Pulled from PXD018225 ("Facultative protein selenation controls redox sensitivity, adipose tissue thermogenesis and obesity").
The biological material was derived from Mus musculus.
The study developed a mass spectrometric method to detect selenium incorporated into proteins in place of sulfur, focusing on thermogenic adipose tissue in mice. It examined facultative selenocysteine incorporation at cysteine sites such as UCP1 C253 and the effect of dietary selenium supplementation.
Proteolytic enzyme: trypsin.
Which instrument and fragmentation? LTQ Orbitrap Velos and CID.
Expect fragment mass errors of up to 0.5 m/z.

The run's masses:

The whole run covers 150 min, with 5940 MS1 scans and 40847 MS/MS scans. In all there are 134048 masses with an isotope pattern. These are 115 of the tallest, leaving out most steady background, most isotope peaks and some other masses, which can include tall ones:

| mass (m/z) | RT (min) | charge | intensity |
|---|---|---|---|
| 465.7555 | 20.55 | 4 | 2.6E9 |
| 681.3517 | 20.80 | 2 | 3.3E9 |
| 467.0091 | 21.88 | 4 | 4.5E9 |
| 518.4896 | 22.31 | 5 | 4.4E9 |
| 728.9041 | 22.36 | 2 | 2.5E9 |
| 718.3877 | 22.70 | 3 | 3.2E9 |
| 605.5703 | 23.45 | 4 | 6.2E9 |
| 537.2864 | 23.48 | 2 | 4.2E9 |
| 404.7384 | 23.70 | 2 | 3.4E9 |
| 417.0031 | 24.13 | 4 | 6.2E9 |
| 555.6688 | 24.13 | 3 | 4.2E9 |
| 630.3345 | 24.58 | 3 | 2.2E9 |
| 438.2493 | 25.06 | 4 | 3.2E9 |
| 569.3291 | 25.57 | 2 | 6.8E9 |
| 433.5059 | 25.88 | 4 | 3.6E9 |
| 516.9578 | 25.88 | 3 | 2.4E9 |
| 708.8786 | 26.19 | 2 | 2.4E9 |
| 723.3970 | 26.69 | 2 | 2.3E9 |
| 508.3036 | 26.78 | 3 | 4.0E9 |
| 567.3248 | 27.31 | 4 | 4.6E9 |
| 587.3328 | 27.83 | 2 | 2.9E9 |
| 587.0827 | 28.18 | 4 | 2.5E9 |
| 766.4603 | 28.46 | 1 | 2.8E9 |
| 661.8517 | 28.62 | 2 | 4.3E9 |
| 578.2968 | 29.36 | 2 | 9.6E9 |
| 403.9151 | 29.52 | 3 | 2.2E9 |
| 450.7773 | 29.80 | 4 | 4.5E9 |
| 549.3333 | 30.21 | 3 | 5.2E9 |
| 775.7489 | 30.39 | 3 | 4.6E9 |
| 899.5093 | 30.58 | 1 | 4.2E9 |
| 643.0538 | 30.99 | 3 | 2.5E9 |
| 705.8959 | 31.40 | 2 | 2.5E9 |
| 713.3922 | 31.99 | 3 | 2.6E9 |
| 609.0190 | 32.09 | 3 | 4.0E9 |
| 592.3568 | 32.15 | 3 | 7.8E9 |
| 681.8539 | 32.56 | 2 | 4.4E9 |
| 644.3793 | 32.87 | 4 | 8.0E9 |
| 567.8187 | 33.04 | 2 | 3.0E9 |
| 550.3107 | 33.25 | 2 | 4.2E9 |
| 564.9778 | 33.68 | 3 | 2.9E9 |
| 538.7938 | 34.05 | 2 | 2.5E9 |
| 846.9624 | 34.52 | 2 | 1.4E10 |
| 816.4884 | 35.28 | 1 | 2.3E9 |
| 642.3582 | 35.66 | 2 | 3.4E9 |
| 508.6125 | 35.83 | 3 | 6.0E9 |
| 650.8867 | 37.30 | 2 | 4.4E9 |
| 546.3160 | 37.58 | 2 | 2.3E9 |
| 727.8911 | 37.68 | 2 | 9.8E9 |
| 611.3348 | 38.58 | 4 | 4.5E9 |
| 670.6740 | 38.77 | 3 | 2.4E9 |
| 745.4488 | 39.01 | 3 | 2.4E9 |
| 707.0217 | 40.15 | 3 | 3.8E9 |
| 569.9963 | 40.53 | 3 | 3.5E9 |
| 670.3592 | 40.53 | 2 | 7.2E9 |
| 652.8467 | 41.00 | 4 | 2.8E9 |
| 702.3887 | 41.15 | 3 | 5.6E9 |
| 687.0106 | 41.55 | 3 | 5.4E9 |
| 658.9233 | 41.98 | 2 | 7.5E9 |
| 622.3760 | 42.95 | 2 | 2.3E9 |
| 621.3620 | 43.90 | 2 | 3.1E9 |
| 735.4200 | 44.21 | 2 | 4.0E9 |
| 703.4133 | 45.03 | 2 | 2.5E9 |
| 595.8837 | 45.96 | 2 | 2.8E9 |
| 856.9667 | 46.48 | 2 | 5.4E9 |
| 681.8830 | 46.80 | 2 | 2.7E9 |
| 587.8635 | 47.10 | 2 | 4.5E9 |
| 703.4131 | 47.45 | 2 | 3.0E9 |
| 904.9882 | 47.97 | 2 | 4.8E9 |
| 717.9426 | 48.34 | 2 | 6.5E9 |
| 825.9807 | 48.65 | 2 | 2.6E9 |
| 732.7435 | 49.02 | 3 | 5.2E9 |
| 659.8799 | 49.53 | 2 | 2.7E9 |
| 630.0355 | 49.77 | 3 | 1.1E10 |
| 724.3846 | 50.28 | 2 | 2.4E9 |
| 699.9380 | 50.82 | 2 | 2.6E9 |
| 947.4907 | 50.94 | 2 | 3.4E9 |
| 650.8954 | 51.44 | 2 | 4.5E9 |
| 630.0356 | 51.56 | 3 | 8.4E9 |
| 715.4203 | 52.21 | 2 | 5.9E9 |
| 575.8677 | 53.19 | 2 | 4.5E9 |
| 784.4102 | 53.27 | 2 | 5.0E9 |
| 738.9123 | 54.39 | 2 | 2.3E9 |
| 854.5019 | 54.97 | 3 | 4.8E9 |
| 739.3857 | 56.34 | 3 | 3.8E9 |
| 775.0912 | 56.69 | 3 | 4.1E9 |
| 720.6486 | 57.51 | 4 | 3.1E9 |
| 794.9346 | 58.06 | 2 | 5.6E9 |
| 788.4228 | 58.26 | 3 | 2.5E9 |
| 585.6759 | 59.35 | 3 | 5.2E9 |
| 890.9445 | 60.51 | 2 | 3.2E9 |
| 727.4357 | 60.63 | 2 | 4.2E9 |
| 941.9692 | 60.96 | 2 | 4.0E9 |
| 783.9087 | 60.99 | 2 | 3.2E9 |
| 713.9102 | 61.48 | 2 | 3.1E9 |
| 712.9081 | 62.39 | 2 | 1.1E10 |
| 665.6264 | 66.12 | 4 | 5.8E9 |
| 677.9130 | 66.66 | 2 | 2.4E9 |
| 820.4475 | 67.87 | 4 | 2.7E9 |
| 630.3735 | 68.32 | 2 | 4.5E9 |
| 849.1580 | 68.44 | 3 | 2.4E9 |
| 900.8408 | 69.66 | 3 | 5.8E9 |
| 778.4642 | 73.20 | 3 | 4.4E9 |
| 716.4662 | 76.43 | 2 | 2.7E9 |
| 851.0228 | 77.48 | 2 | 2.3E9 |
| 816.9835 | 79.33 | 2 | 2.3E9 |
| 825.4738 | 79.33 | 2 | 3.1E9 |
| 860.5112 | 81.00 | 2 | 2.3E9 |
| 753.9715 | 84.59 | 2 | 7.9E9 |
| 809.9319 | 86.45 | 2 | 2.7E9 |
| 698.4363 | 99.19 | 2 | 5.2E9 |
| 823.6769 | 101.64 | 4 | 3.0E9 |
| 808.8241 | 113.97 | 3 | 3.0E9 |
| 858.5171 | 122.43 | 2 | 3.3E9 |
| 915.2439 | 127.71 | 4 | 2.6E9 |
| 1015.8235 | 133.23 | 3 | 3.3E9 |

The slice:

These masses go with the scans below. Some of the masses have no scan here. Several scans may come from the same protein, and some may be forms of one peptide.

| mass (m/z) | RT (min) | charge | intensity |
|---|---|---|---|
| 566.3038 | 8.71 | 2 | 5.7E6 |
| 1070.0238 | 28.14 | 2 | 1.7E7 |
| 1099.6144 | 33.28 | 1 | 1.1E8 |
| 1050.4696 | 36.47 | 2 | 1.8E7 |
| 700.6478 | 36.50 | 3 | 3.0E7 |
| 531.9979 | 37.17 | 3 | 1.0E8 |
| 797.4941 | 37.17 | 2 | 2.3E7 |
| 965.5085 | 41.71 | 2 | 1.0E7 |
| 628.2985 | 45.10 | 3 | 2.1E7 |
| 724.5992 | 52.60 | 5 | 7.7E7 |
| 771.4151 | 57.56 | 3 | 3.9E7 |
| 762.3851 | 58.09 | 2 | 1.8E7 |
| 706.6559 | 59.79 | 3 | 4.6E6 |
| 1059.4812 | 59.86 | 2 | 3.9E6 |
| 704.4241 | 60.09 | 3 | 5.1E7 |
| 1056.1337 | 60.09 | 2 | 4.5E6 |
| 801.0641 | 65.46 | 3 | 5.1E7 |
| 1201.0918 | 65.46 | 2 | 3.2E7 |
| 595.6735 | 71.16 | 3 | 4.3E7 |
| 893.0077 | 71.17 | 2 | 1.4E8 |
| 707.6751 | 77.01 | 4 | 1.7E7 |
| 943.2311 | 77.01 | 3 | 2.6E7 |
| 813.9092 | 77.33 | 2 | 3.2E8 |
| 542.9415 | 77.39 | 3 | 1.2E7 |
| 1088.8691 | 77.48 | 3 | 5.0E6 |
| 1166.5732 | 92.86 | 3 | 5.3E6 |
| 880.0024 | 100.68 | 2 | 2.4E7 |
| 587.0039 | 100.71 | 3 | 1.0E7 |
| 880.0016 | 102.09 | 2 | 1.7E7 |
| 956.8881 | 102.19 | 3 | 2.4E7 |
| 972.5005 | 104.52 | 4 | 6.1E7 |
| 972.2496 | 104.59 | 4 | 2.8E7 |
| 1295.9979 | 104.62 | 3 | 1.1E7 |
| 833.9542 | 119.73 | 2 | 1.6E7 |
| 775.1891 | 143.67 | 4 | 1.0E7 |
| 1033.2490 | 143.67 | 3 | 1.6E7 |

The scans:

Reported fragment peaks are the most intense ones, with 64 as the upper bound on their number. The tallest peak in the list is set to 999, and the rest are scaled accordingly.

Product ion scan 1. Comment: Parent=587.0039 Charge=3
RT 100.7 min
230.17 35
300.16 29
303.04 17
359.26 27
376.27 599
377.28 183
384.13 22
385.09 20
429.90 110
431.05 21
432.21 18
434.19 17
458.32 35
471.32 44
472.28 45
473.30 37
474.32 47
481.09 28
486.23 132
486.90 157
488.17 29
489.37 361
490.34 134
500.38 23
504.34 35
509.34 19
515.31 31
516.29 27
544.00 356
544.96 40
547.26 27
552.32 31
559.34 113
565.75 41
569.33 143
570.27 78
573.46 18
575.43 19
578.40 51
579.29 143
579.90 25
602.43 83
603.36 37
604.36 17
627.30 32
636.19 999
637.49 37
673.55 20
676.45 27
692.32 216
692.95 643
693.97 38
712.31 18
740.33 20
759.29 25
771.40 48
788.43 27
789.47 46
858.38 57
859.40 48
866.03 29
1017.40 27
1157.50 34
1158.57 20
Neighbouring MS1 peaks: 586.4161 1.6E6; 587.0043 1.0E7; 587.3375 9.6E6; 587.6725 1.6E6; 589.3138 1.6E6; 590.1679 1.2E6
First choice: [TMT6plex]-C[Nethylmaleimide]GPM[Oxidation]VLDALIK[TMT6plex]
Probability: 0.99
Assigned peaks:
  359.26 y1-17
  376.27 y1
  377.28 y1 13C
  429.90 b5(2+)
  458.32 b1
  471.32 y2-18
  472.28 y2-17
  486.23 b6(2+)
  489.37 y2
  490.34 y2 13C
  515.31 b2
  544.00 b7(2+)
  579.29 b8(2+)
  602.43 y3
  603.36 y3 13C
  636.19 b9(2+)
  692.32 b10(2+)
  759.29 b4
  788.43 y5
  858.38 b5
  1157.50 b8
  1158.57 b8 13C

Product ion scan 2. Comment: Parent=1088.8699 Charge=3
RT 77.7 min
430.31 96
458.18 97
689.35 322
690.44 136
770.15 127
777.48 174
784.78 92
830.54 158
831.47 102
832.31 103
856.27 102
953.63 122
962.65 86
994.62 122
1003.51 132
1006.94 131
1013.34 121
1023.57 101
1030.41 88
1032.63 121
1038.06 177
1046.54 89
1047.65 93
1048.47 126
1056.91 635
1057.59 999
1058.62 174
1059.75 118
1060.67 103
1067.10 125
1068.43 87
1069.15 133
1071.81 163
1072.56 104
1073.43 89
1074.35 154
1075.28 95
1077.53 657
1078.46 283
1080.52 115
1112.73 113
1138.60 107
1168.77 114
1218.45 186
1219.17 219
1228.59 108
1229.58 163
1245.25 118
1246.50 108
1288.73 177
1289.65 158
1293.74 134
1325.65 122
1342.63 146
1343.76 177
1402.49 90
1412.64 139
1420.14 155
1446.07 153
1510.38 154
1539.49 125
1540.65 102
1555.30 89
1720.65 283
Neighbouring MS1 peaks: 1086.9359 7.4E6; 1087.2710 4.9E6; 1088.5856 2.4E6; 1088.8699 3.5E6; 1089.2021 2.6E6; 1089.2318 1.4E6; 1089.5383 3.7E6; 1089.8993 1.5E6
First choice: [TMT6plex]-LQAELEEGENPVSAFQSDGTDEPESK[TMT6plex]
Probability: 0.60
Assigned peaks:
  689.35 y4
  690.44 y4 13C
  1030.41 b17(2+)
  1228.59 b9
  1288.73 b22(2+) or y22-18(2+)
  1293.74 y10
  1325.65 b10-17
  1342.63 b10

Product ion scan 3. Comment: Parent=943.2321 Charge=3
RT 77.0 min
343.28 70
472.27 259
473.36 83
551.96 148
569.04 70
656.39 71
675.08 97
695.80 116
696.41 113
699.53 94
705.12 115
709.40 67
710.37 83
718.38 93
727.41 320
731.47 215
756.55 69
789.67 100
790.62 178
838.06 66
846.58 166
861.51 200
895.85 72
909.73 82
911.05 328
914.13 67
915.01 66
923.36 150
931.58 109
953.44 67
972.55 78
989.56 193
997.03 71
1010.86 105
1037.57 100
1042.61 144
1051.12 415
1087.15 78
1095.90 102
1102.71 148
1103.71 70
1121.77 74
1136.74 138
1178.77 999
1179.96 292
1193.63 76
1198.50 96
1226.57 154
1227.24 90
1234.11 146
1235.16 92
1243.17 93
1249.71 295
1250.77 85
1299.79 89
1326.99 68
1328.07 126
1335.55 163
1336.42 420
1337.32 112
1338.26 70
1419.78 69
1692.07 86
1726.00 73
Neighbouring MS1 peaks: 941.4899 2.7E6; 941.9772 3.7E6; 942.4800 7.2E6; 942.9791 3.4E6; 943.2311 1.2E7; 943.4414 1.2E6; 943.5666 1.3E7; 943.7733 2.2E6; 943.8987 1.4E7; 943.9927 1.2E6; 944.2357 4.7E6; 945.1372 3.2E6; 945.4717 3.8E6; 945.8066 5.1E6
First choice: [TMT6plex]-LEPSAPVNVGNTAVFLQAGK[TMT6plex]K[TMT6plex]
Probability: 0.99
Assigned peaks:
  343.28 b1
  472.27 b2
  473.36 b2 13C
  551.96 y6(2+)
  656.39 b4
  675.08 y8(2+)
  705.12 b12(2+)
  709.40 b5-18
  710.37 y9(2+) or b5-17
  727.41 b5
  731.47 b13-18(2+)
  790.62 y3
  846.58 y12(2+)
  861.51 y4
  895.85 y13(2+)
  911.05 b16-18(2+)
  923.36 b7
  953.44 y14(2+)
  972.55 y5-17
  989.56 y5
  1037.57 b8
  1051.12 y16(2+)
  1087.15 y17(2+)
  1102.71 y6
  1103.71 y6 13C
  1136.74 b9
  1178.77 y19(2+)
  1193.63 b10
  1226.57 b20(2+)
  1243.17 y20(2+)
  1249.71 y7
  1250.77 y7 13C
  1419.78 y9
  1692.07 y12
  1726.00 b15

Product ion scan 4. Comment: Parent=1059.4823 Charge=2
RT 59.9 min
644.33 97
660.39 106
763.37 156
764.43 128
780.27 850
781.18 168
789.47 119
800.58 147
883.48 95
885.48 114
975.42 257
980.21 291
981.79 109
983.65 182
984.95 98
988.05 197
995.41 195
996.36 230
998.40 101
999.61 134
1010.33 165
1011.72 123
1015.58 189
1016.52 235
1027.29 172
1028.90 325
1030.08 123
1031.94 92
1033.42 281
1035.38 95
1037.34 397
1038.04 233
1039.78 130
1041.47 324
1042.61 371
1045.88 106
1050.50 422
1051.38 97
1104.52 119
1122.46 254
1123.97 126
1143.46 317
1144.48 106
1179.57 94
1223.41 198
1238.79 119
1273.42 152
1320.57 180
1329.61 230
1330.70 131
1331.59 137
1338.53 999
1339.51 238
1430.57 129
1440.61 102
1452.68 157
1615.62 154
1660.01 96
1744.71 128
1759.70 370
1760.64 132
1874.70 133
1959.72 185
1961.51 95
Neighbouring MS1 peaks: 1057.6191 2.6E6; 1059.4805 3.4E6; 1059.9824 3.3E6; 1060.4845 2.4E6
First choice: [TMT6plex]-ETC[Nethylmaleimide]TWFTDNYEQAR
Probability: 0.99
Assigned peaks:
  660.39 a3
  763.37 y6-17
  780.27 y6
  781.18 y6 13C
  789.47 b4
  975.42 b5
  996.36 y8
  1050.50 parent-18(2+)
  1104.52 b6-18
  1122.46 b6
  1143.46 y9
  1144.48 y9 13C
  1223.41 b7
  1320.57 b8-18
  1329.61 y10
  1330.70 y10 13C
  1338.53 b8
  1339.51 b8 13C
  1430.57 y11
  1452.68 b9
  1615.62 b10
  1744.71 b11
  1759.70 y13
  1760.64 y13 13C

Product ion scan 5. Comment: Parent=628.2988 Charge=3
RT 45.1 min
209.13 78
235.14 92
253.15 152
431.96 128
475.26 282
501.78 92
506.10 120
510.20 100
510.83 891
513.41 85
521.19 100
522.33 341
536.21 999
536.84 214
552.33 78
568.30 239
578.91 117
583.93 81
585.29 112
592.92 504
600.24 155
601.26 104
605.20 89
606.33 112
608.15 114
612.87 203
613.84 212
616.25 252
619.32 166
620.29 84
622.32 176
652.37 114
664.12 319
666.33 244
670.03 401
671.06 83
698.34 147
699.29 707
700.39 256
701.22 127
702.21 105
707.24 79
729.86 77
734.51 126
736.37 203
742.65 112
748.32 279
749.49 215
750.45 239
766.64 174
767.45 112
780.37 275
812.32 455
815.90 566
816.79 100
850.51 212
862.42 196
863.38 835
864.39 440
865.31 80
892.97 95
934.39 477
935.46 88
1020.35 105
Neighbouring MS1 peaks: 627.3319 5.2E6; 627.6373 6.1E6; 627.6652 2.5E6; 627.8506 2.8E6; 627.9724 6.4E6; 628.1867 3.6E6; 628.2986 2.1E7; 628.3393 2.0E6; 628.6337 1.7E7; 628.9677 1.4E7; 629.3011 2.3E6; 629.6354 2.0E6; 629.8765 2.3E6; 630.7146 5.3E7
First choice: [TMT6plex]-FQQDDAHIFC[Nethylmaleimide]APH
Probability: 0.99
Assigned peaks:
  253.15 y2
  475.26 y7(2+)
  510.83 y8(2+)
  536.21 b7(2+)
  552.33 y4
  568.30 y9(2+)
  583.93 b8-18(2+)
  592.92 b8(2+)
  616.25 b3-17
  622.32 parent-18(3+)
  666.33 b9(2+)
  699.29 y5
  700.39 y5 13C
  748.32 b4
  780.37 b10(2+)
  812.32 y6
  815.90 b11(2+)
  863.38 b5
  934.39 b6
  935.46 b6 13C
  1020.35 y8

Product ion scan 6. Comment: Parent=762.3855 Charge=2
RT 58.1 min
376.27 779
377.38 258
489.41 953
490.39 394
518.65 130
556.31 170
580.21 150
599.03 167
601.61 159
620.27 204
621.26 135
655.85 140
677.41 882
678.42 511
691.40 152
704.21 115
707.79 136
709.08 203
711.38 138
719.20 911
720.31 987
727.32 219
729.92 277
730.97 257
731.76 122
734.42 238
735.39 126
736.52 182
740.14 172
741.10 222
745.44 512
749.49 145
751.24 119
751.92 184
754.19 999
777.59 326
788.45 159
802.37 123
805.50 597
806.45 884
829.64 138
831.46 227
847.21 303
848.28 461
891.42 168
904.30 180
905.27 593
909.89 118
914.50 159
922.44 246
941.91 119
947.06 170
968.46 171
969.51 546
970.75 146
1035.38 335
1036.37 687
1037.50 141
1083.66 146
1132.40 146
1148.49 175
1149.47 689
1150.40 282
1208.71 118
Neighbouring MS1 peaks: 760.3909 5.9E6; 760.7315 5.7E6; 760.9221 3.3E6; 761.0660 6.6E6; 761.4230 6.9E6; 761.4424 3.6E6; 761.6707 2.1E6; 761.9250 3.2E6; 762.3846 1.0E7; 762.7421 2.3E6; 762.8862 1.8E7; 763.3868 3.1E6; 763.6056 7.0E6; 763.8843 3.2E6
First choice: C[Nethylmaleimide]VNNYQGMLK[TMT6plex]
Probability: 0.99
Assigned peaks:
  376.27 y1
  377.38 y1 13C
  489.41 y2
  490.39 y2 13C
  556.31 b4
  599.03 y8(2+)
  620.27 y3
  677.41 y4
  678.42 y4 13C
  719.20 b5
  754.19 parent-17(2+)
  788.45 y5-17
  805.50 y5
  847.21 b6
  904.30 b7
  968.46 y6
  1035.38 b8
  1148.49 b9

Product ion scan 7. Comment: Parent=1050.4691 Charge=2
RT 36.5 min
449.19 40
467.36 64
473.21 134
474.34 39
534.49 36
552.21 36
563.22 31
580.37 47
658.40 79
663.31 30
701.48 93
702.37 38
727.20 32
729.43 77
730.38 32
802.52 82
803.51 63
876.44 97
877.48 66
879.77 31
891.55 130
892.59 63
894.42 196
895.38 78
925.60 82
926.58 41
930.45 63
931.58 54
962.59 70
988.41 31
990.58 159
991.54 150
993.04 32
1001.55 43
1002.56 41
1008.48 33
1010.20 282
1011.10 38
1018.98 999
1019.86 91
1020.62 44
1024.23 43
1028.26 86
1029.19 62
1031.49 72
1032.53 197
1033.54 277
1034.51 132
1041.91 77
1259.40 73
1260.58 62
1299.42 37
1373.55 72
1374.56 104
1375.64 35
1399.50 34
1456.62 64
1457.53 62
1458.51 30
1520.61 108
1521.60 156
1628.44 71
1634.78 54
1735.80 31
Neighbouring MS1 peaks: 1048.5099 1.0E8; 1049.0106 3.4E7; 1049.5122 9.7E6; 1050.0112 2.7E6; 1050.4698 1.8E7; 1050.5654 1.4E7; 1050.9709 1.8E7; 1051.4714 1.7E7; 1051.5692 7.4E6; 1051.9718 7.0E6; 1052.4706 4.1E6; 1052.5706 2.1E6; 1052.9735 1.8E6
First choice: C[Nethylmaleimide]HTIM[Oxidation]NC[Nethylmaleimide]TQTC[Nethylmaleimide]PK[TMT6plex]
Probability: 0.90
Assigned peaks:
  449.19 b3-18
  473.21 y2
  474.34 y2 13C
  552.21 a4
  580.37 b4
  701.48 y3
  702.37 y3 13C
  727.20 b5
  802.52 y4
  930.45 y5
  1031.49 y6
  1259.40 y7
  1260.58 y7 13C
  1373.55 y8
  1399.50 b10
  1520.61 y9

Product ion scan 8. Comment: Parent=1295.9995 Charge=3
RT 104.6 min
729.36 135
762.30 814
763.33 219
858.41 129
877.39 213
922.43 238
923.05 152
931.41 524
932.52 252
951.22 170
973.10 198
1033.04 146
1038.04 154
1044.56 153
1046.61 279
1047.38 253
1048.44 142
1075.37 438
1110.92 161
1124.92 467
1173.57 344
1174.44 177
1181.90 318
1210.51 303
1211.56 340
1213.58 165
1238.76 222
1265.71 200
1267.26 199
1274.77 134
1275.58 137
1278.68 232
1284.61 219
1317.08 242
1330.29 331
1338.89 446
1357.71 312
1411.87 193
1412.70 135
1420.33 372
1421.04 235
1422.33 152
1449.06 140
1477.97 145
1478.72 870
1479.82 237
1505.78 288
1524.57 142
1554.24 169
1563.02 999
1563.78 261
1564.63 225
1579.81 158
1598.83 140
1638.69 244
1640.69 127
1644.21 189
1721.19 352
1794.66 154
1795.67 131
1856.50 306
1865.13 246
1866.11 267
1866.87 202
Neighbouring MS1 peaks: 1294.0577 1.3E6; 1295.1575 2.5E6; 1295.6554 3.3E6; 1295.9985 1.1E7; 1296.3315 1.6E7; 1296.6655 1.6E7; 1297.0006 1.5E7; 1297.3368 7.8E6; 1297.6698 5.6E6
First choice: [TMT6plex]-LQEESDLELAK[TMT6plex]ETFGVNNTVYGIDAMNPSSR
Probability: 0.99
Assigned peaks:
  729.36 b4
  762.30 y7
  763.33 y7 13C
  858.41 b11(2+)
  877.39 y8
  922.43 b12(2+)
  931.41 b6
  932.52 b6 13C
  973.10 b13(2+)
  1044.56 b7
  1046.61 b14(2+)
  1075.37 b15(2+)
  1124.92 b16(2+)
  1173.57 b8
  1174.44 b8 13C
  1181.90 b17(2+) or y30(3+)
  1210.51 y11
  1238.76 b18(2+)
  1338.89 b20(2+)
  1357.71 b10
  1420.33 b21(2+)
  1478.72 y25(2+)
  1505.78 b23(2+)
  1524.57 y14
  1563.02 b24(2+)
  1638.69 y15
  1644.21 y28(2+)
  1721.19 b27(2+)
  1794.66 y17
  1795.67 y17 13C
  1856.50 b30(2+)

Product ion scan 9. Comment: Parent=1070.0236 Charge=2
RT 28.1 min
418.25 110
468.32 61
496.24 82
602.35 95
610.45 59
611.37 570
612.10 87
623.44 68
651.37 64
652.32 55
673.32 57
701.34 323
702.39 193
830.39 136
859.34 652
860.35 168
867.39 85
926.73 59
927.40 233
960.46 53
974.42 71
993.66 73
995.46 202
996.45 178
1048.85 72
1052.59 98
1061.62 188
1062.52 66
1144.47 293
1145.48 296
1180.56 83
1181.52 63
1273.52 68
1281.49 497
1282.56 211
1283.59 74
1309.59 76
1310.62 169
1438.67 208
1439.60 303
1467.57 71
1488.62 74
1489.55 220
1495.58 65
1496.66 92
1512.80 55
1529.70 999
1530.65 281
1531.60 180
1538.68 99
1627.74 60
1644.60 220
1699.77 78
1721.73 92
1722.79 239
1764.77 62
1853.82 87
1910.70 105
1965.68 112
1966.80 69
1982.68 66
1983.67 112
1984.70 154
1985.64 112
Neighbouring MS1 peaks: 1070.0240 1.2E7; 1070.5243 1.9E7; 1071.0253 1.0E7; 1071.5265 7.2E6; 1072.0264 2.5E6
First choice: [TMT6plex]-GPGPISQEGQEEGPEGWR
Probability: 0.99
Assigned peaks:
  418.25 y3
  623.44 a5
  651.37 b5
  701.34 y6
  702.39 y6 13C
  830.39 y7
  927.40 y17(2+)
  995.46 b8
  1052.59 b9
  1144.47 y10
  1180.56 b10
  1181.52 b10 13C
  1273.52 y11
  1309.59 b11
  1438.67 b12
  1488.62 y13
  1495.58 b13
  1721.73 b15

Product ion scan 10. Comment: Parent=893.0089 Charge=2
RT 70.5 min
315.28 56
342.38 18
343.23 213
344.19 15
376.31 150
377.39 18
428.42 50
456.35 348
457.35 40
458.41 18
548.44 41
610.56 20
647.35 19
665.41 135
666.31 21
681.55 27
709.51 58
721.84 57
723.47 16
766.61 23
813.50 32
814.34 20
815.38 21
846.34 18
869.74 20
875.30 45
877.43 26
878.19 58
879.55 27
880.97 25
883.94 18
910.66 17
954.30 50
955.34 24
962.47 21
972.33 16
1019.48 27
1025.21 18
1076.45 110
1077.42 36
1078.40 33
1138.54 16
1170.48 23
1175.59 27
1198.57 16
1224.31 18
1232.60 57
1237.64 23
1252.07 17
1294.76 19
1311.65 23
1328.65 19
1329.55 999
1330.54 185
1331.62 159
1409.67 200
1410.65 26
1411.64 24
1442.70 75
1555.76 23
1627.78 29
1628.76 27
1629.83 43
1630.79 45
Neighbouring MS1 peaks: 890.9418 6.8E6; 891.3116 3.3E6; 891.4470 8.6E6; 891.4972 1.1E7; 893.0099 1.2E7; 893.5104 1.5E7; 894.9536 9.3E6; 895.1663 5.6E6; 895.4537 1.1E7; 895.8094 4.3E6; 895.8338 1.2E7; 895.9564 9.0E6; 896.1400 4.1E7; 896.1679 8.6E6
First choice: [TMT6plex]-LIPGVGGSC[Nethylmaleimide]VGDK[TMT6plex]
Probability: 0.99
Assigned peaks:
  315.28 a1
  343.23 b1
  376.31 y1
  377.39 y1 13C
  428.42 a2
  456.35 b2
  457.35 b2 13C
  548.44 y3
  610.56 b4
  647.35 y4
  665.41 y11(2+)
  681.55 a5
  709.51 b5
  721.84 y12(2+)
  766.61 b6
  875.30 y5
  962.47 y6
  1019.48 y7
  1076.45 y8
  1077.42 y8 13C
  1175.59 y9
  1232.60 y10
  1237.64 b10
  1294.76 b11
  1311.65 y11-18
  1329.55 y11
  1330.54 y11 13C
  1409.67 b12
  1410.65 b12 13C
  1442.70 y12

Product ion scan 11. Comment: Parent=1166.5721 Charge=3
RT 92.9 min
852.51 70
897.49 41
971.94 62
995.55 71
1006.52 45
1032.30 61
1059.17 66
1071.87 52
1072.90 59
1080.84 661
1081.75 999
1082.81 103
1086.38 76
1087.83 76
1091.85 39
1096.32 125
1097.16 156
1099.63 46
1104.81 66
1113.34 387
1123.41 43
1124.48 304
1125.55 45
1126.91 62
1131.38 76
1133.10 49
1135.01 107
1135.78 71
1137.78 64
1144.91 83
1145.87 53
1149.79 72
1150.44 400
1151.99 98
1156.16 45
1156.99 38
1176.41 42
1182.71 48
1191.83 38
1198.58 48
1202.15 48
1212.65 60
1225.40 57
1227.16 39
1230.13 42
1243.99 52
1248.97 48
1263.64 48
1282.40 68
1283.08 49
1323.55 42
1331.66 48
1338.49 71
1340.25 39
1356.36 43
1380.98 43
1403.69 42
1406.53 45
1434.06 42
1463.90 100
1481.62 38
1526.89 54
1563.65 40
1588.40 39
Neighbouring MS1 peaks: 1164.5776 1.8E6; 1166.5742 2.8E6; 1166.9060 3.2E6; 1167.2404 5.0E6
First choice: no reliable match

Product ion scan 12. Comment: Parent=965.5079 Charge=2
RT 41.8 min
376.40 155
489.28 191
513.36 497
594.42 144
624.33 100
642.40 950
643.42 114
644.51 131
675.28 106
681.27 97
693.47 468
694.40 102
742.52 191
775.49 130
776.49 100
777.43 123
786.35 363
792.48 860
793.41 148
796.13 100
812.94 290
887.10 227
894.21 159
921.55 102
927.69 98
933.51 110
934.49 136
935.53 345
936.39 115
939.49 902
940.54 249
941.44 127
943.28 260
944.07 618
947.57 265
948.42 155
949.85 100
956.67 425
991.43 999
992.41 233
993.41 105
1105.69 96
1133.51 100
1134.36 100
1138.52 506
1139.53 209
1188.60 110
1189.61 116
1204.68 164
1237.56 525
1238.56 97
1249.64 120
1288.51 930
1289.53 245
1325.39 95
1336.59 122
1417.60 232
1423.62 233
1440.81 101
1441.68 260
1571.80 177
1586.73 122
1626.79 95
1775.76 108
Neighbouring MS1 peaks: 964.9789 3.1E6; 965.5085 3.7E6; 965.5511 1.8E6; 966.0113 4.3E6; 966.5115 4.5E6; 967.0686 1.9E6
First choice: [TMT6plex]-NYSVVFPHDEPLAGR
Probability: 0.99
Assigned peaks:
  489.28 b2-18
  513.36 y5
  594.42 b3
  624.33 y6-18
  642.40 y6
  643.42 y6 13C
  675.28 b4-18
  693.47 b4
  694.40 b4 13C
  775.49 b5-17
  792.48 b5
  793.41 b5 13C
  894.21 y8
  921.55 b6-18
  939.49 b6
  940.54 b6 13C
  956.67 parent-18(2+)
  991.43 y9
  992.41 y9 13C
  1138.52 y10
  1139.53 y10 13C
  1237.56 y11
  1238.56 y11 13C
  1288.51 b9
  1289.53 b9 13C
  1336.59 y12
  1417.60 b10
  1423.62 y13
  1586.73 y14

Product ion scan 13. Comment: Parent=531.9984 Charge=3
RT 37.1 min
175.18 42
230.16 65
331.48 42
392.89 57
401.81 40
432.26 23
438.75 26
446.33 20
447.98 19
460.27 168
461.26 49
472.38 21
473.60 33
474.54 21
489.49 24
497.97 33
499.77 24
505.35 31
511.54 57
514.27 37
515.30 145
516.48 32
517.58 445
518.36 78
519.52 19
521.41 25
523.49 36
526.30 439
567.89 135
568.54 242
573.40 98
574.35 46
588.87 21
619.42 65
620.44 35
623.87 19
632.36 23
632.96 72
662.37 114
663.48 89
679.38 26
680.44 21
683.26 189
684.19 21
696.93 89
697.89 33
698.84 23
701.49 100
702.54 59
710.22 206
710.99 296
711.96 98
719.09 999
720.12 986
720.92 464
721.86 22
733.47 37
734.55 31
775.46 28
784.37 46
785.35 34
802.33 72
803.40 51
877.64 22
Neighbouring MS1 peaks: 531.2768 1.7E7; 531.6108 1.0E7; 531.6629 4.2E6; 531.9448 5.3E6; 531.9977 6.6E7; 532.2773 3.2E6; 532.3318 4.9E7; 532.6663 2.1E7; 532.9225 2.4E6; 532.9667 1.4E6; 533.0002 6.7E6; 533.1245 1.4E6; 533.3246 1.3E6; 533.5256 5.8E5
First choice: [TMT6plex]-TEIQTIFK[TMT6plex]R
Probability: 0.99
Assigned peaks:
  175.18 y1
  432.26 a2
  460.27 b2
  461.26 b2 13C
  511.54 y6(2+)
  515.30 y2-17
  516.48 y2-17 13C
  526.30 parent-18(3+)
  567.89 y7(2+)
  573.40 b3
  574.35 b3 13C
  662.37 y3-17
  679.38 y3
  701.49 b4
  702.54 b4 13C
  710.22 b8(2+)
  802.33 b5

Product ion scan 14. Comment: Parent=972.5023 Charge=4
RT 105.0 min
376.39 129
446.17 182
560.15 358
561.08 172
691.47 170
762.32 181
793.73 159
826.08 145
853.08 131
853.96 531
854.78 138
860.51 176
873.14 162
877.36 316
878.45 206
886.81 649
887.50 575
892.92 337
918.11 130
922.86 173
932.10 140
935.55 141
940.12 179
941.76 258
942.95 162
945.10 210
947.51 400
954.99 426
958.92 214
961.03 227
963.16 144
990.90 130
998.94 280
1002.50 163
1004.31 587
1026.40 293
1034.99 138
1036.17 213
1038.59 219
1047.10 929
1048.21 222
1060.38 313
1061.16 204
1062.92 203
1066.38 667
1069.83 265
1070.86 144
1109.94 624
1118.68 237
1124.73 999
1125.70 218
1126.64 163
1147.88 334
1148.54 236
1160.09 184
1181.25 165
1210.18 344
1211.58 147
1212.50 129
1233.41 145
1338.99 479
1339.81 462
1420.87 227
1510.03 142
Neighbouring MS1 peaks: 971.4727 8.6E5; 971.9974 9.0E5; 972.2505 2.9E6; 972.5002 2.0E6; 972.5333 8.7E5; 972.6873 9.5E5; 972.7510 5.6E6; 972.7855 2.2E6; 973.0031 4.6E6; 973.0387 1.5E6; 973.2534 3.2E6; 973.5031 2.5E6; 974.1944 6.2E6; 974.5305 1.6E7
First choice: [TMT6plex]-LQEESDLELAK[TMT6plex]ETFGVNNTVYGIDAMNPSSR isolated at M+1
Probability: 0.85
Assigned peaks:
  446.17 y4
  560.15 y5
  561.08 y5 13C
  762.32 y7
  877.36 y8
  878.45 y8 13C
  1026.40 b7-18
  1047.10 y10
  1048.21 y10 13C
  1124.73 b16(2+)
  1210.18 y11
  1338.99 b20(2+)

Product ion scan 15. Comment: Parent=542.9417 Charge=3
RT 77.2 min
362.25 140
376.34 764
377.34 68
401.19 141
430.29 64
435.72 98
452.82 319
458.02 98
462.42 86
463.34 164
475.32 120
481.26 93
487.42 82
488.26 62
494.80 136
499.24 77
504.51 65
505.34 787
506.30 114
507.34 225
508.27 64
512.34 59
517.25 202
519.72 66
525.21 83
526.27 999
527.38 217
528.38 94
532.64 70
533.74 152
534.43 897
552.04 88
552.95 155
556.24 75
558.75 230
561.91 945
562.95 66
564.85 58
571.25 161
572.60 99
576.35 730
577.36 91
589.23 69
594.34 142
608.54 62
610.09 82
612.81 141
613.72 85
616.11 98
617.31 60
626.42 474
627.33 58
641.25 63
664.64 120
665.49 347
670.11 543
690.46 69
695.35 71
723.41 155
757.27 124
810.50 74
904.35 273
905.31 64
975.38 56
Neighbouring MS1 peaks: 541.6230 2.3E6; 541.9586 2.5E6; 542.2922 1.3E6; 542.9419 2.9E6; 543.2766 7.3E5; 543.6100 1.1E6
First choice: C[Nethylmaleimide]ATSTPAFFAEK[TMT6plex]
Probability: 0.99
Assigned peaks:
  362.25 y4(2+)
  376.34 y1
  377.34 y1 13C
  401.19 b3
  435.72 y5(2+)
  452.82 b8(2+)
  462.42 y6-18(2+)
  505.34 y2
  506.30 y2 13C
  517.25 b9-18(2+)
  519.72 y7(2+)
  526.27 b9(2+)
  552.95 b10-18(2+)
  561.91 b10(2+)
  571.25 b5-18
  576.35 y3
  577.36 y3 13C
  589.23 b5
  626.42 b11(2+)
  664.64 y10(2+)
  723.41 y4
  757.27 b7
  904.35 b8
  905.31 b8 13C

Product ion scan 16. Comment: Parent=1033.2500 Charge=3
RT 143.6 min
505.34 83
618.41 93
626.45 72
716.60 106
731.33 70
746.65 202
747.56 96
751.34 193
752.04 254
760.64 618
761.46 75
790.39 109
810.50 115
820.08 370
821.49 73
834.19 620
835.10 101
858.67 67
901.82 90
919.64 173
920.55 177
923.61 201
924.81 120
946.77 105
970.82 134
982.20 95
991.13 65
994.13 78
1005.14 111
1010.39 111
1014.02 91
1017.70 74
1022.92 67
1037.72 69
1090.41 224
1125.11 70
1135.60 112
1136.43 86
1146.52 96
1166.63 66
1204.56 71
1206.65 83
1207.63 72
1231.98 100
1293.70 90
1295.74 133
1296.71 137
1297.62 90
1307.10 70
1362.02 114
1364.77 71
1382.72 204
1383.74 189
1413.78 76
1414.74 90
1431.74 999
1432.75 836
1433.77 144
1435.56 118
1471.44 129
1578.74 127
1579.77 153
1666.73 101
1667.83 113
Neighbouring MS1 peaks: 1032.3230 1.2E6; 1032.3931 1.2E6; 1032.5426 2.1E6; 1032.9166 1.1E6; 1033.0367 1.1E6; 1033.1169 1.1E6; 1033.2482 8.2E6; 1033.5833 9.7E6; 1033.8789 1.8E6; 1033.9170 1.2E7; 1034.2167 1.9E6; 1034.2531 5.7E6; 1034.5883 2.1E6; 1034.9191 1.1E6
First choice: [TMT6plex]-LGLLALINEESHFPQATDSTLLEK[TMT6plex]
Probability: 0.99
Assigned peaks:
  505.34 y2
  618.41 y3
  626.45 b4
  716.60 y11(2+)
  731.33 y4
  751.34 b12-18(2+)
  760.64 b12(2+)
  790.39 y12(2+)
  810.50 b6
  834.19 b13(2+)
  858.67 y13(2+)
  901.82 y14(2+)
  919.64 y6
  923.61 b7
  924.81 b7 13C
  946.77 b15(2+)
  982.20 b16(2+)
  1037.72 b8
  1090.41 b18(2+)
  1135.60 y8
  1136.43 y8 13C
  1166.63 b9
  1206.65 y9
  1207.63 y9 13C
  1295.74 b10
  1362.02 b23(2+)
  1364.77 b11-18
  1382.72 b11
  1383.74 b11 13C
  1413.78 y11-18
  1414.74 y11-17
  1431.74 y11
  1432.75 y11 13C
  1578.74 y12
  1579.77 y12 13C

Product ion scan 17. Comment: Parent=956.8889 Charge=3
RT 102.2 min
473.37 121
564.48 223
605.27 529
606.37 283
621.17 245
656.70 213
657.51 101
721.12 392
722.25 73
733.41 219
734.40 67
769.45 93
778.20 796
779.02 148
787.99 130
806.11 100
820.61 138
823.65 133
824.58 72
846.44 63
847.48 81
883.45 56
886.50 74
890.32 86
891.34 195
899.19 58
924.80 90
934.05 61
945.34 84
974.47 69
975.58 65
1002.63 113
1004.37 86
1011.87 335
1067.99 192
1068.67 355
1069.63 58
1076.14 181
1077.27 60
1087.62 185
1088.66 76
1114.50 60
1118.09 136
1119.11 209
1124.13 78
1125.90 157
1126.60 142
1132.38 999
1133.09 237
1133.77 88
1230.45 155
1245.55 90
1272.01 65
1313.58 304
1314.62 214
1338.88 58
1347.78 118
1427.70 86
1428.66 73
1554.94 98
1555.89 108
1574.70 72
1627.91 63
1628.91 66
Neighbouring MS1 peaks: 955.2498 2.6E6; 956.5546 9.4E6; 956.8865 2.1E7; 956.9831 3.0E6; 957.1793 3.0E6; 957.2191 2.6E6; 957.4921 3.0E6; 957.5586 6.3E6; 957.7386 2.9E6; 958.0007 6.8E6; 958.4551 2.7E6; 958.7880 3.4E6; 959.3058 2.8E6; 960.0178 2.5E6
First choice: [TMT6plex]-K[TMT6plex]VSLLQIAENPELQLQPEGFR isolated at M+1
Probability: 0.80
Alternatives: [TMT6plex]-K[TMT6plex]VSLLQIAEN[Deamidated]PELQLQPEGFR (0.05)
Assigned peaks, assuming the first:
  564.48 b6(2+)
  605.27 y5
  621.17 b7(2+)
  656.70 b8(2+)
  721.12 b9(2+)
  733.41 y6
  734.40 y6 13C
  778.20 b10(2+)
  846.44 y7
  886.50 b4
  891.34 b12(2+)
  974.47 y8
  1002.63 b14-18(2+)
  1011.87 b14(2+)
  1067.99 b15(2+)
  1087.62 y9
  1088.66 y9 13C
  1132.38 b16(2+)
  1245.55 b18(2+)
  1313.58 y11
  1314.62 y11 13C
  1427.70 y12
  1428.66 y12 13C
  1554.94 b10
  1555.89 b10 13C
  1627.91 y14
  1628.91 y14 13C

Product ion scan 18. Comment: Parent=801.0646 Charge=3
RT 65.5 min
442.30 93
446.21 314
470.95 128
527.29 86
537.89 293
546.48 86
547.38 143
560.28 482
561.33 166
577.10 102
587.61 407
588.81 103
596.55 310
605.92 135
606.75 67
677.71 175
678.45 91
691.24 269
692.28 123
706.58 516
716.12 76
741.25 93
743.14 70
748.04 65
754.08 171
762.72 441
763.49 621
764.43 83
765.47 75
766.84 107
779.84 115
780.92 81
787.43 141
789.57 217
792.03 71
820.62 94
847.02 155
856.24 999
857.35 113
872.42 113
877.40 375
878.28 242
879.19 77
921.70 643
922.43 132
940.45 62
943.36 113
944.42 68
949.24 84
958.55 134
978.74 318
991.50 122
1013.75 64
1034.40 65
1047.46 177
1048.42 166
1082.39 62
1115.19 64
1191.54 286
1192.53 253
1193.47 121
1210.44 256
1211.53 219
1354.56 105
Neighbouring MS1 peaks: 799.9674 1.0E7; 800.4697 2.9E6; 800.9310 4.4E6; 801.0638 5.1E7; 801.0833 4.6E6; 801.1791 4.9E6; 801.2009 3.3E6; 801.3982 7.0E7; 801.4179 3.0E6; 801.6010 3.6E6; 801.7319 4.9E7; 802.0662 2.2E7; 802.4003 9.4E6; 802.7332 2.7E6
Relative to scan 8, the neutral mass is about 1484.80 Da lighter. Shared peaks include that scan's y11. Moved by the same mass, divided by the ion's charge: scan 8's b21(2+) to 677.71 (b10(2+) here), b24(2+) to 820.62 (b13(2+) here), b27(2+) to 978.74 (b16(2+) here).
First choice: [TMT6plex]-ETFGVNNTVYGIDAMNPSSR
Probability: 0.90
Assigned peaks:
  442.30 b2-18
  446.21 y4
  560.28 y5
  561.33 y5 13C
  605.92 y11(2+)
  677.71 b10(2+)
  691.24 y6
  692.28 y6 13C
  706.58 b11(2+)
  754.08 b12-18(2+) or y14-18(2+)
  762.72 y14(2+) or b12(2+)
  820.62 b13(2+)
  847.02 b14-18(2+)
  856.24 b14(2+)
  877.40 y8 or b6
  921.70 b15(2+)
  978.74 b16(2+)
  991.50 b7
  1047.46 y10
  1191.54 b9
  1192.53 b9 13C
  1210.44 y11
  1211.53 y11 13C
  1354.56 b10

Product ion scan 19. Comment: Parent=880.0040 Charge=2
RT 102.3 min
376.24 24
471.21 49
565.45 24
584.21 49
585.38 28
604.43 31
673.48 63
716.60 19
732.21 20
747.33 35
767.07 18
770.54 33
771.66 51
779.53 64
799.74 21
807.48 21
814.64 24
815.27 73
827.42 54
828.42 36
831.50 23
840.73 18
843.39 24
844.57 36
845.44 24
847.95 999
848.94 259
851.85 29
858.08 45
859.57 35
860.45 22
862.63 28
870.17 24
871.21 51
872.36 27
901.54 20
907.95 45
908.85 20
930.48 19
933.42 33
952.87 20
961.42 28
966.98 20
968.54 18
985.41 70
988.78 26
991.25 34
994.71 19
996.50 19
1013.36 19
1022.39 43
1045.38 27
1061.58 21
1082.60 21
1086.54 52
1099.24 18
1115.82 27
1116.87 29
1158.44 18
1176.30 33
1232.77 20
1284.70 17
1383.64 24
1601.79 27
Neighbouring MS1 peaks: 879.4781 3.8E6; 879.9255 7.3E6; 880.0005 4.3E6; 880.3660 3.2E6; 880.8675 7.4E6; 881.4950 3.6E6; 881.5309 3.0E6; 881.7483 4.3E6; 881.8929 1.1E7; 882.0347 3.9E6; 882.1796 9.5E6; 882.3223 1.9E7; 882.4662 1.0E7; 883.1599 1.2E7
First choice: [TMT6plex]-C[Nethylmaleimide]GPM[Oxidation]VLDALIK[TMT6plex]
Probability: 0.90
Assigned peaks:
  376.24 y1
  584.21 a3
  673.48 y4
  770.54 y5-18
  901.54 y6
  1086.54 b7
  1383.64 b10

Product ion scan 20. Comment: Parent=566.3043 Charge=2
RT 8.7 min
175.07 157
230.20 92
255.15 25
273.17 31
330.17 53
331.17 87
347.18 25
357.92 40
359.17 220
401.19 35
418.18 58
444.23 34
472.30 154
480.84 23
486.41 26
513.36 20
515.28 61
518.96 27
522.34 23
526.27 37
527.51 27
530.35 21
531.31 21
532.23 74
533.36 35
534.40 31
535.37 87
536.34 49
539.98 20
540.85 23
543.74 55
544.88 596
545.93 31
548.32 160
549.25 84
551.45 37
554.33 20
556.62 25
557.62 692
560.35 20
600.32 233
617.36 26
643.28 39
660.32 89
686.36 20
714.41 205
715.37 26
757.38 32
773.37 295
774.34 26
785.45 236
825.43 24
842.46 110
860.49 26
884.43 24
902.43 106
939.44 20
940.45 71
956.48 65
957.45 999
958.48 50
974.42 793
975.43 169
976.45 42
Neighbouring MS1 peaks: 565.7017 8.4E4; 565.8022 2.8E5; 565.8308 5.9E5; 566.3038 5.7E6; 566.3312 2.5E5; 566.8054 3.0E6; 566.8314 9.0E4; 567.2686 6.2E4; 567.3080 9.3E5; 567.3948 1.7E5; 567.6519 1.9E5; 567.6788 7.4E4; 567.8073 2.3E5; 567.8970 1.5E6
First choice: [TMT6plex]-QLENAGDR
Probability: 0.75
Assigned peaks:
  175.07 y1
  273.17 y2-17
  331.17 y6(2+)
  347.18 y3
  401.19 y4-17
  418.18 y4
  515.28 y5-17
  532.23 y5
  533.36 y5 13C
  557.62 parent-18(2+)
  600.32 b3
  643.28 y6-18
  686.36 a4
  714.41 b4
  715.37 b4 13C
  785.45 b5
  825.43 b6-17
  842.46 b6
  939.44 b7-18
  940.45 b7-17
  957.45 b7
  958.48 b7 13C

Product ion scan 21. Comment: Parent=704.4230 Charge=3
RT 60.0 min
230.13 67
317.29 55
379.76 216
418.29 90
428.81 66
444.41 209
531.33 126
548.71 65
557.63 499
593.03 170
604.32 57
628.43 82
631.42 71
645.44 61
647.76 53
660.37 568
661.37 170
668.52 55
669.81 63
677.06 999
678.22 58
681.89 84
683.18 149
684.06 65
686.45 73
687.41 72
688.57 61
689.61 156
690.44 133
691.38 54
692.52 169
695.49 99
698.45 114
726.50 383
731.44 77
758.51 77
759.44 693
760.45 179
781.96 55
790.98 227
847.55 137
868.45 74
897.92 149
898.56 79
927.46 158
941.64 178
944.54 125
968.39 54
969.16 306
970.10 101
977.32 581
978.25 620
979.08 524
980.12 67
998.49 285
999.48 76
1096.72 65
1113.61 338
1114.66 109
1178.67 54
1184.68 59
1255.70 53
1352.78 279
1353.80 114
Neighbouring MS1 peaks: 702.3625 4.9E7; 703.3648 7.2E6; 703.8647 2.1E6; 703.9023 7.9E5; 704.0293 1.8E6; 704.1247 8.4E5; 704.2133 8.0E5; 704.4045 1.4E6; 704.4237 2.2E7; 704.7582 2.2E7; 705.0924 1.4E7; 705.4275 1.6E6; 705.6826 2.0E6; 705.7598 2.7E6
First choice: [TMT6plex]-STIEVPAAPEEILK[TMT6plex]R
Probability: 0.99
Assigned peaks:
  317.29 b1
  379.76 y4(2+)
  418.29 b2
  444.41 y5(2+)
  531.33 b3
  557.63 y7(2+)
  593.03 y8(2+)
  628.43 y9(2+) or y3-17
  645.44 y3
  660.37 b4
  661.37 b4 13C
  677.06 y10(2+)
  698.45 parent-18(3+)
  726.50 y11(2+)
  731.44 a5
  758.51 y4
  759.44 b5
  760.45 b5 13C
  847.55 y13(2+)
  897.92 y14(2+)
  927.46 b7
  969.16 b14(2+)
  998.49 b8
  999.48 b8 13C
  1113.61 y7
  1114.66 y7 13C
  1184.68 y8
  1255.70 y9
  1352.78 y10
  1353.80 y10 13C

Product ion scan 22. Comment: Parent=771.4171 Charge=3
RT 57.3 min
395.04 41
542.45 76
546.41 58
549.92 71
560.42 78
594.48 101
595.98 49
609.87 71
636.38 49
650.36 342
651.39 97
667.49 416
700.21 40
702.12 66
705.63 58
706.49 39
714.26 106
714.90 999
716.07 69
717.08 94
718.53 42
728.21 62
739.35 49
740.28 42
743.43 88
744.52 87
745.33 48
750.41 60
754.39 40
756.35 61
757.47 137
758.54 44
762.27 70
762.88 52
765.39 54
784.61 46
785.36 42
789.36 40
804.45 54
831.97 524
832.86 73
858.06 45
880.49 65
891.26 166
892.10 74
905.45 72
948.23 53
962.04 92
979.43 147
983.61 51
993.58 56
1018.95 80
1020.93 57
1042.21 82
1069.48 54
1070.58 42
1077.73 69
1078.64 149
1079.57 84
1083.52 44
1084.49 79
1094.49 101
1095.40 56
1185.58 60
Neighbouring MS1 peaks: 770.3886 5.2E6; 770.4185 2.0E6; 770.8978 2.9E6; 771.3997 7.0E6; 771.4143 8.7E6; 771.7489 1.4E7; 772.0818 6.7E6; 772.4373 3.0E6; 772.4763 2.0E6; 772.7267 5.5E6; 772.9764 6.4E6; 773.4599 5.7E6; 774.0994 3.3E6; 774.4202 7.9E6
First choice: [TMT6plex]-PGLRPAPNSVDVDDFINTR
Probability: 0.99
Assigned peaks:
  560.42 b9(2+)
  609.87 b10(2+)
  636.38 b4-17
  650.36 y5
  651.39 y5 13C
  667.49 b11(2+)
  717.08 b12(2+)
  750.41 b5
  804.45 b6-17
  831.97 b14(2+)
  880.49 y7
  905.45 b15(2+)
  962.04 b16(2+)
  979.43 y8
  993.58 y18(2+)
  1094.49 y9
  1095.40 y9 13C

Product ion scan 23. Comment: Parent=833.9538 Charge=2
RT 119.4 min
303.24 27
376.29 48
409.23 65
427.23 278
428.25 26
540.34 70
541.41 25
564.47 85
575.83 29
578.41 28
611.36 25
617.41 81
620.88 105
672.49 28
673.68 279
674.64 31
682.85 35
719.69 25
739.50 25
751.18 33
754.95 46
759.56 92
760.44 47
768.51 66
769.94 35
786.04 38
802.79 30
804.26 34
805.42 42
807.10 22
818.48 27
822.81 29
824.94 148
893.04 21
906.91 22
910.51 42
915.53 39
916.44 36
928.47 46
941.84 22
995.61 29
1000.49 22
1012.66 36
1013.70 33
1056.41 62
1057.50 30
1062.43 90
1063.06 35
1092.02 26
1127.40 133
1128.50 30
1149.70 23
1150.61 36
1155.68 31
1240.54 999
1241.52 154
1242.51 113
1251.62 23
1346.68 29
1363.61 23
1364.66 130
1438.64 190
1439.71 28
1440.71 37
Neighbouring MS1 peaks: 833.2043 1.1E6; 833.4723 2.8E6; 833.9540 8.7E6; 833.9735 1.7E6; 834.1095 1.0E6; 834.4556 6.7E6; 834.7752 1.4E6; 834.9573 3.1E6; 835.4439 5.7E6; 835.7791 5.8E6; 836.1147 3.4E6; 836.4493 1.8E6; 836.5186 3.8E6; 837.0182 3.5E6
First choice: [TMT6plex]-C[Nethylmaleimide]LEEVQALPTPL
Probability: 0.85
Assigned peaks:
  409.23 y4-18
  427.23 y4
  428.25 y4 13C
  540.34 y5
  541.41 y5 13C
  611.36 y6
  739.50 y7
  824.94 parent-18(2+)
  910.51 b5-18
  928.47 b5
  1056.41 b6
  1057.50 b6 13C
  1127.40 b7
  1128.50 b7 13C
  1240.54 b8
  1241.52 b8 13C
  1438.64 b10
  1439.71 b10 13C

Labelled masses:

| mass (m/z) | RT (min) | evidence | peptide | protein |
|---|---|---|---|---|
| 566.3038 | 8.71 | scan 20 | [TMT6plex]-QLENAGDR (uncertain) | - |
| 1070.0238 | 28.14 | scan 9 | [TMT6plex]-GPGPISQEGQEEGPEGWR | Micall2 |
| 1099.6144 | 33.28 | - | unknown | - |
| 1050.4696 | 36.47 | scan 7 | C[Nethylmaleimide]HTIM[Oxidation]NC[Nethylmaleimide]TQTC[Nethylmaleimide]PK[TMT6plex] | Sdhb |
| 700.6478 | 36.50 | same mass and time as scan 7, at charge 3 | C[Nethylmaleimide]HTIM[Oxidation]NC[Nethylmaleimide]TQTC[Nethylmaleimide]PK[TMT6plex] | Sdhb |
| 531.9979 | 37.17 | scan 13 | [TMT6plex]-TEIQTIFK[TMT6plex]R | Arfgap2 |
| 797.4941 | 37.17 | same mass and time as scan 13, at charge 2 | [TMT6plex]-TEIQTIFK[TMT6plex]R | Arfgap2 |
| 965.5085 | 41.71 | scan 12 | [TMT6plex]-NYSVVFPHDEPLAGR | Sardh |
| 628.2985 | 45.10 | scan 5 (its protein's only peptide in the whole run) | [TMT6plex]-FQQDDAHIFC[Nethylmaleimide]APH | Tars2 (rests on one peptide) |
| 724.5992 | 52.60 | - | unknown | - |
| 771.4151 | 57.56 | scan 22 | [TMT6plex]-PGLRPAPNSVDVDDFINTR | Cdh11 |
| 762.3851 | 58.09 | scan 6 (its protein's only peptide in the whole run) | C[Nethylmaleimide]VNNYQGMLK[TMT6plex] | Tiprl (rests on one peptide) |
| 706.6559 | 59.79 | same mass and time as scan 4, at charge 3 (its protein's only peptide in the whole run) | [TMT6plex]-ETC[Nethylmaleimide]TWFTDNYEQAR | Gfus (rests on one peptide) |
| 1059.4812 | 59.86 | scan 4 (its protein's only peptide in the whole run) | [TMT6plex]-ETC[Nethylmaleimide]TWFTDNYEQAR | Gfus (rests on one peptide) |
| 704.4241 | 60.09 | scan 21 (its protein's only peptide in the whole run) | [TMT6plex]-STIEVPAAPEEILK[TMT6plex]R | Dlc1 (rests on one peptide) |
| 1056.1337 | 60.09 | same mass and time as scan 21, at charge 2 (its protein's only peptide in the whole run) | [TMT6plex]-STIEVPAAPEEILK[TMT6plex]R | Dlc1 (rests on one peptide) |
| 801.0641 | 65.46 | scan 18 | [TMT6plex]-ETFGVNNTVYGIDAMNPSSR | Eif3j1 (or a close relative) |
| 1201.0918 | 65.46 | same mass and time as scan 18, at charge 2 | [TMT6plex]-ETFGVNNTVYGIDAMNPSSR | Eif3j1 (or a close relative) |
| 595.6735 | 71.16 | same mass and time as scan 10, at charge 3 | [TMT6plex]-LIPGVGGSC[Nethylmaleimide]VGDK[TMT6plex] | Klhdc7a |
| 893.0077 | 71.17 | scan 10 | [TMT6plex]-LIPGVGGSC[Nethylmaleimide]VGDK[TMT6plex] | Klhdc7a |
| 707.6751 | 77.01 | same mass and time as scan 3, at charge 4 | [TMT6plex]-LEPSAPVNVGNTAVFLQAGK[TMT6plex]K[TMT6plex] | Micall2 |
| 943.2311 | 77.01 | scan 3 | [TMT6plex]-LEPSAPVNVGNTAVFLQAGK[TMT6plex]K[TMT6plex] | Micall2 |
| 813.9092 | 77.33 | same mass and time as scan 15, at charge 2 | C[Nethylmaleimide]ATSTPAFFAEK[TMT6plex] | Anxa1 |
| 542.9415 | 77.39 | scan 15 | C[Nethylmaleimide]ATSTPAFFAEK[TMT6plex] | Anxa1 |
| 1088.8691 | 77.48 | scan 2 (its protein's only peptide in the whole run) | [TMT6plex]-LQAELEEGENPVSAFQSDGTDEPESK[TMT6plex] (uncertain) | Smg5, if the peptide is right (rests on one peptide) |
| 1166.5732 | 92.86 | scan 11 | unknown | - |
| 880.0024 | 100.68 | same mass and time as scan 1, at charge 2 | [TMT6plex]-C[Nethylmaleimide]GPM[Oxidation]VLDALIK[TMT6plex] | Sdhb |
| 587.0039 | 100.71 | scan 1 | [TMT6plex]-C[Nethylmaleimide]GPM[Oxidation]VLDALIK[TMT6plex] | Sdhb |
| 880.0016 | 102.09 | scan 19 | [TMT6plex]-C[Nethylmaleimide]GPM[Oxidation]VLDALIK[TMT6plex] | Sdhb |
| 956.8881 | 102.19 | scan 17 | [TMT6plex]-K[TMT6plex]VSLLQIAENPELQLQPEGFR isolated at M+1 (modification uncertain) | Klhdc7a |
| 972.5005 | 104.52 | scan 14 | [TMT6plex]-LQEESDLELAK[TMT6plex]ETFGVNNTVYGIDAMNPSSR isolated at M+1 | Eif3j1 (or a close relative) |
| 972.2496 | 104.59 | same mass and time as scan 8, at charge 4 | [TMT6plex]-LQEESDLELAK[TMT6plex]ETFGVNNTVYGIDAMNPSSR | Eif3j1 (or a close relative) |
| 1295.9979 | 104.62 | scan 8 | [TMT6plex]-LQEESDLELAK[TMT6plex]ETFGVNNTVYGIDAMNPSSR | Eif3j1 (or a close relative) |
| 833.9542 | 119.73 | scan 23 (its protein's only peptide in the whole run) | [TMT6plex]-C[Nethylmaleimide]LEEVQALPTPL | Nhp2 (rests on one peptide) |
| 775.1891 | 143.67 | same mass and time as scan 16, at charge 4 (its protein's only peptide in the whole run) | [TMT6plex]-LGLLALINEESHFPQATDSTLLEK[TMT6plex] | Myo10 (rests on one peptide) |
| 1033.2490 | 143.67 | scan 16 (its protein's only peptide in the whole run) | [TMT6plex]-LGLLALINEESHFPQATDSTLLEK[TMT6plex] | Myo10 (rests on one peptide) |

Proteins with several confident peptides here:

- Scans 1, 7 and 19: 2 peptides of Succinate dehydrogenase [ubiquinone] iron-sulfur subunit, mitochondrial (Sdhb, Q9CQA3). These scans cover residues 70-80 and 245-257 of its 282 residues.
- Scans 3 and 9: 2 peptides of MICAL-like protein 2 (Micall2, Q3TN34). These scans cover residues 634-654 and 680-697 of its 1009 residues.
- Scans 8, 14 and 18: 2 peptides of Eukaryotic translation initiation factor 3 subunit J-A (Eif3j1, Q3UGC7). These scans cover residues 126-156 of its 261 residues. Each could also come from a close relative.
- Scans 10 and 17: 2 peptides of Kelch domain-containing protein 7A (Klhdc7a, A2APT9). These scans cover residues 172-184 and 359-379 of its 773 residues.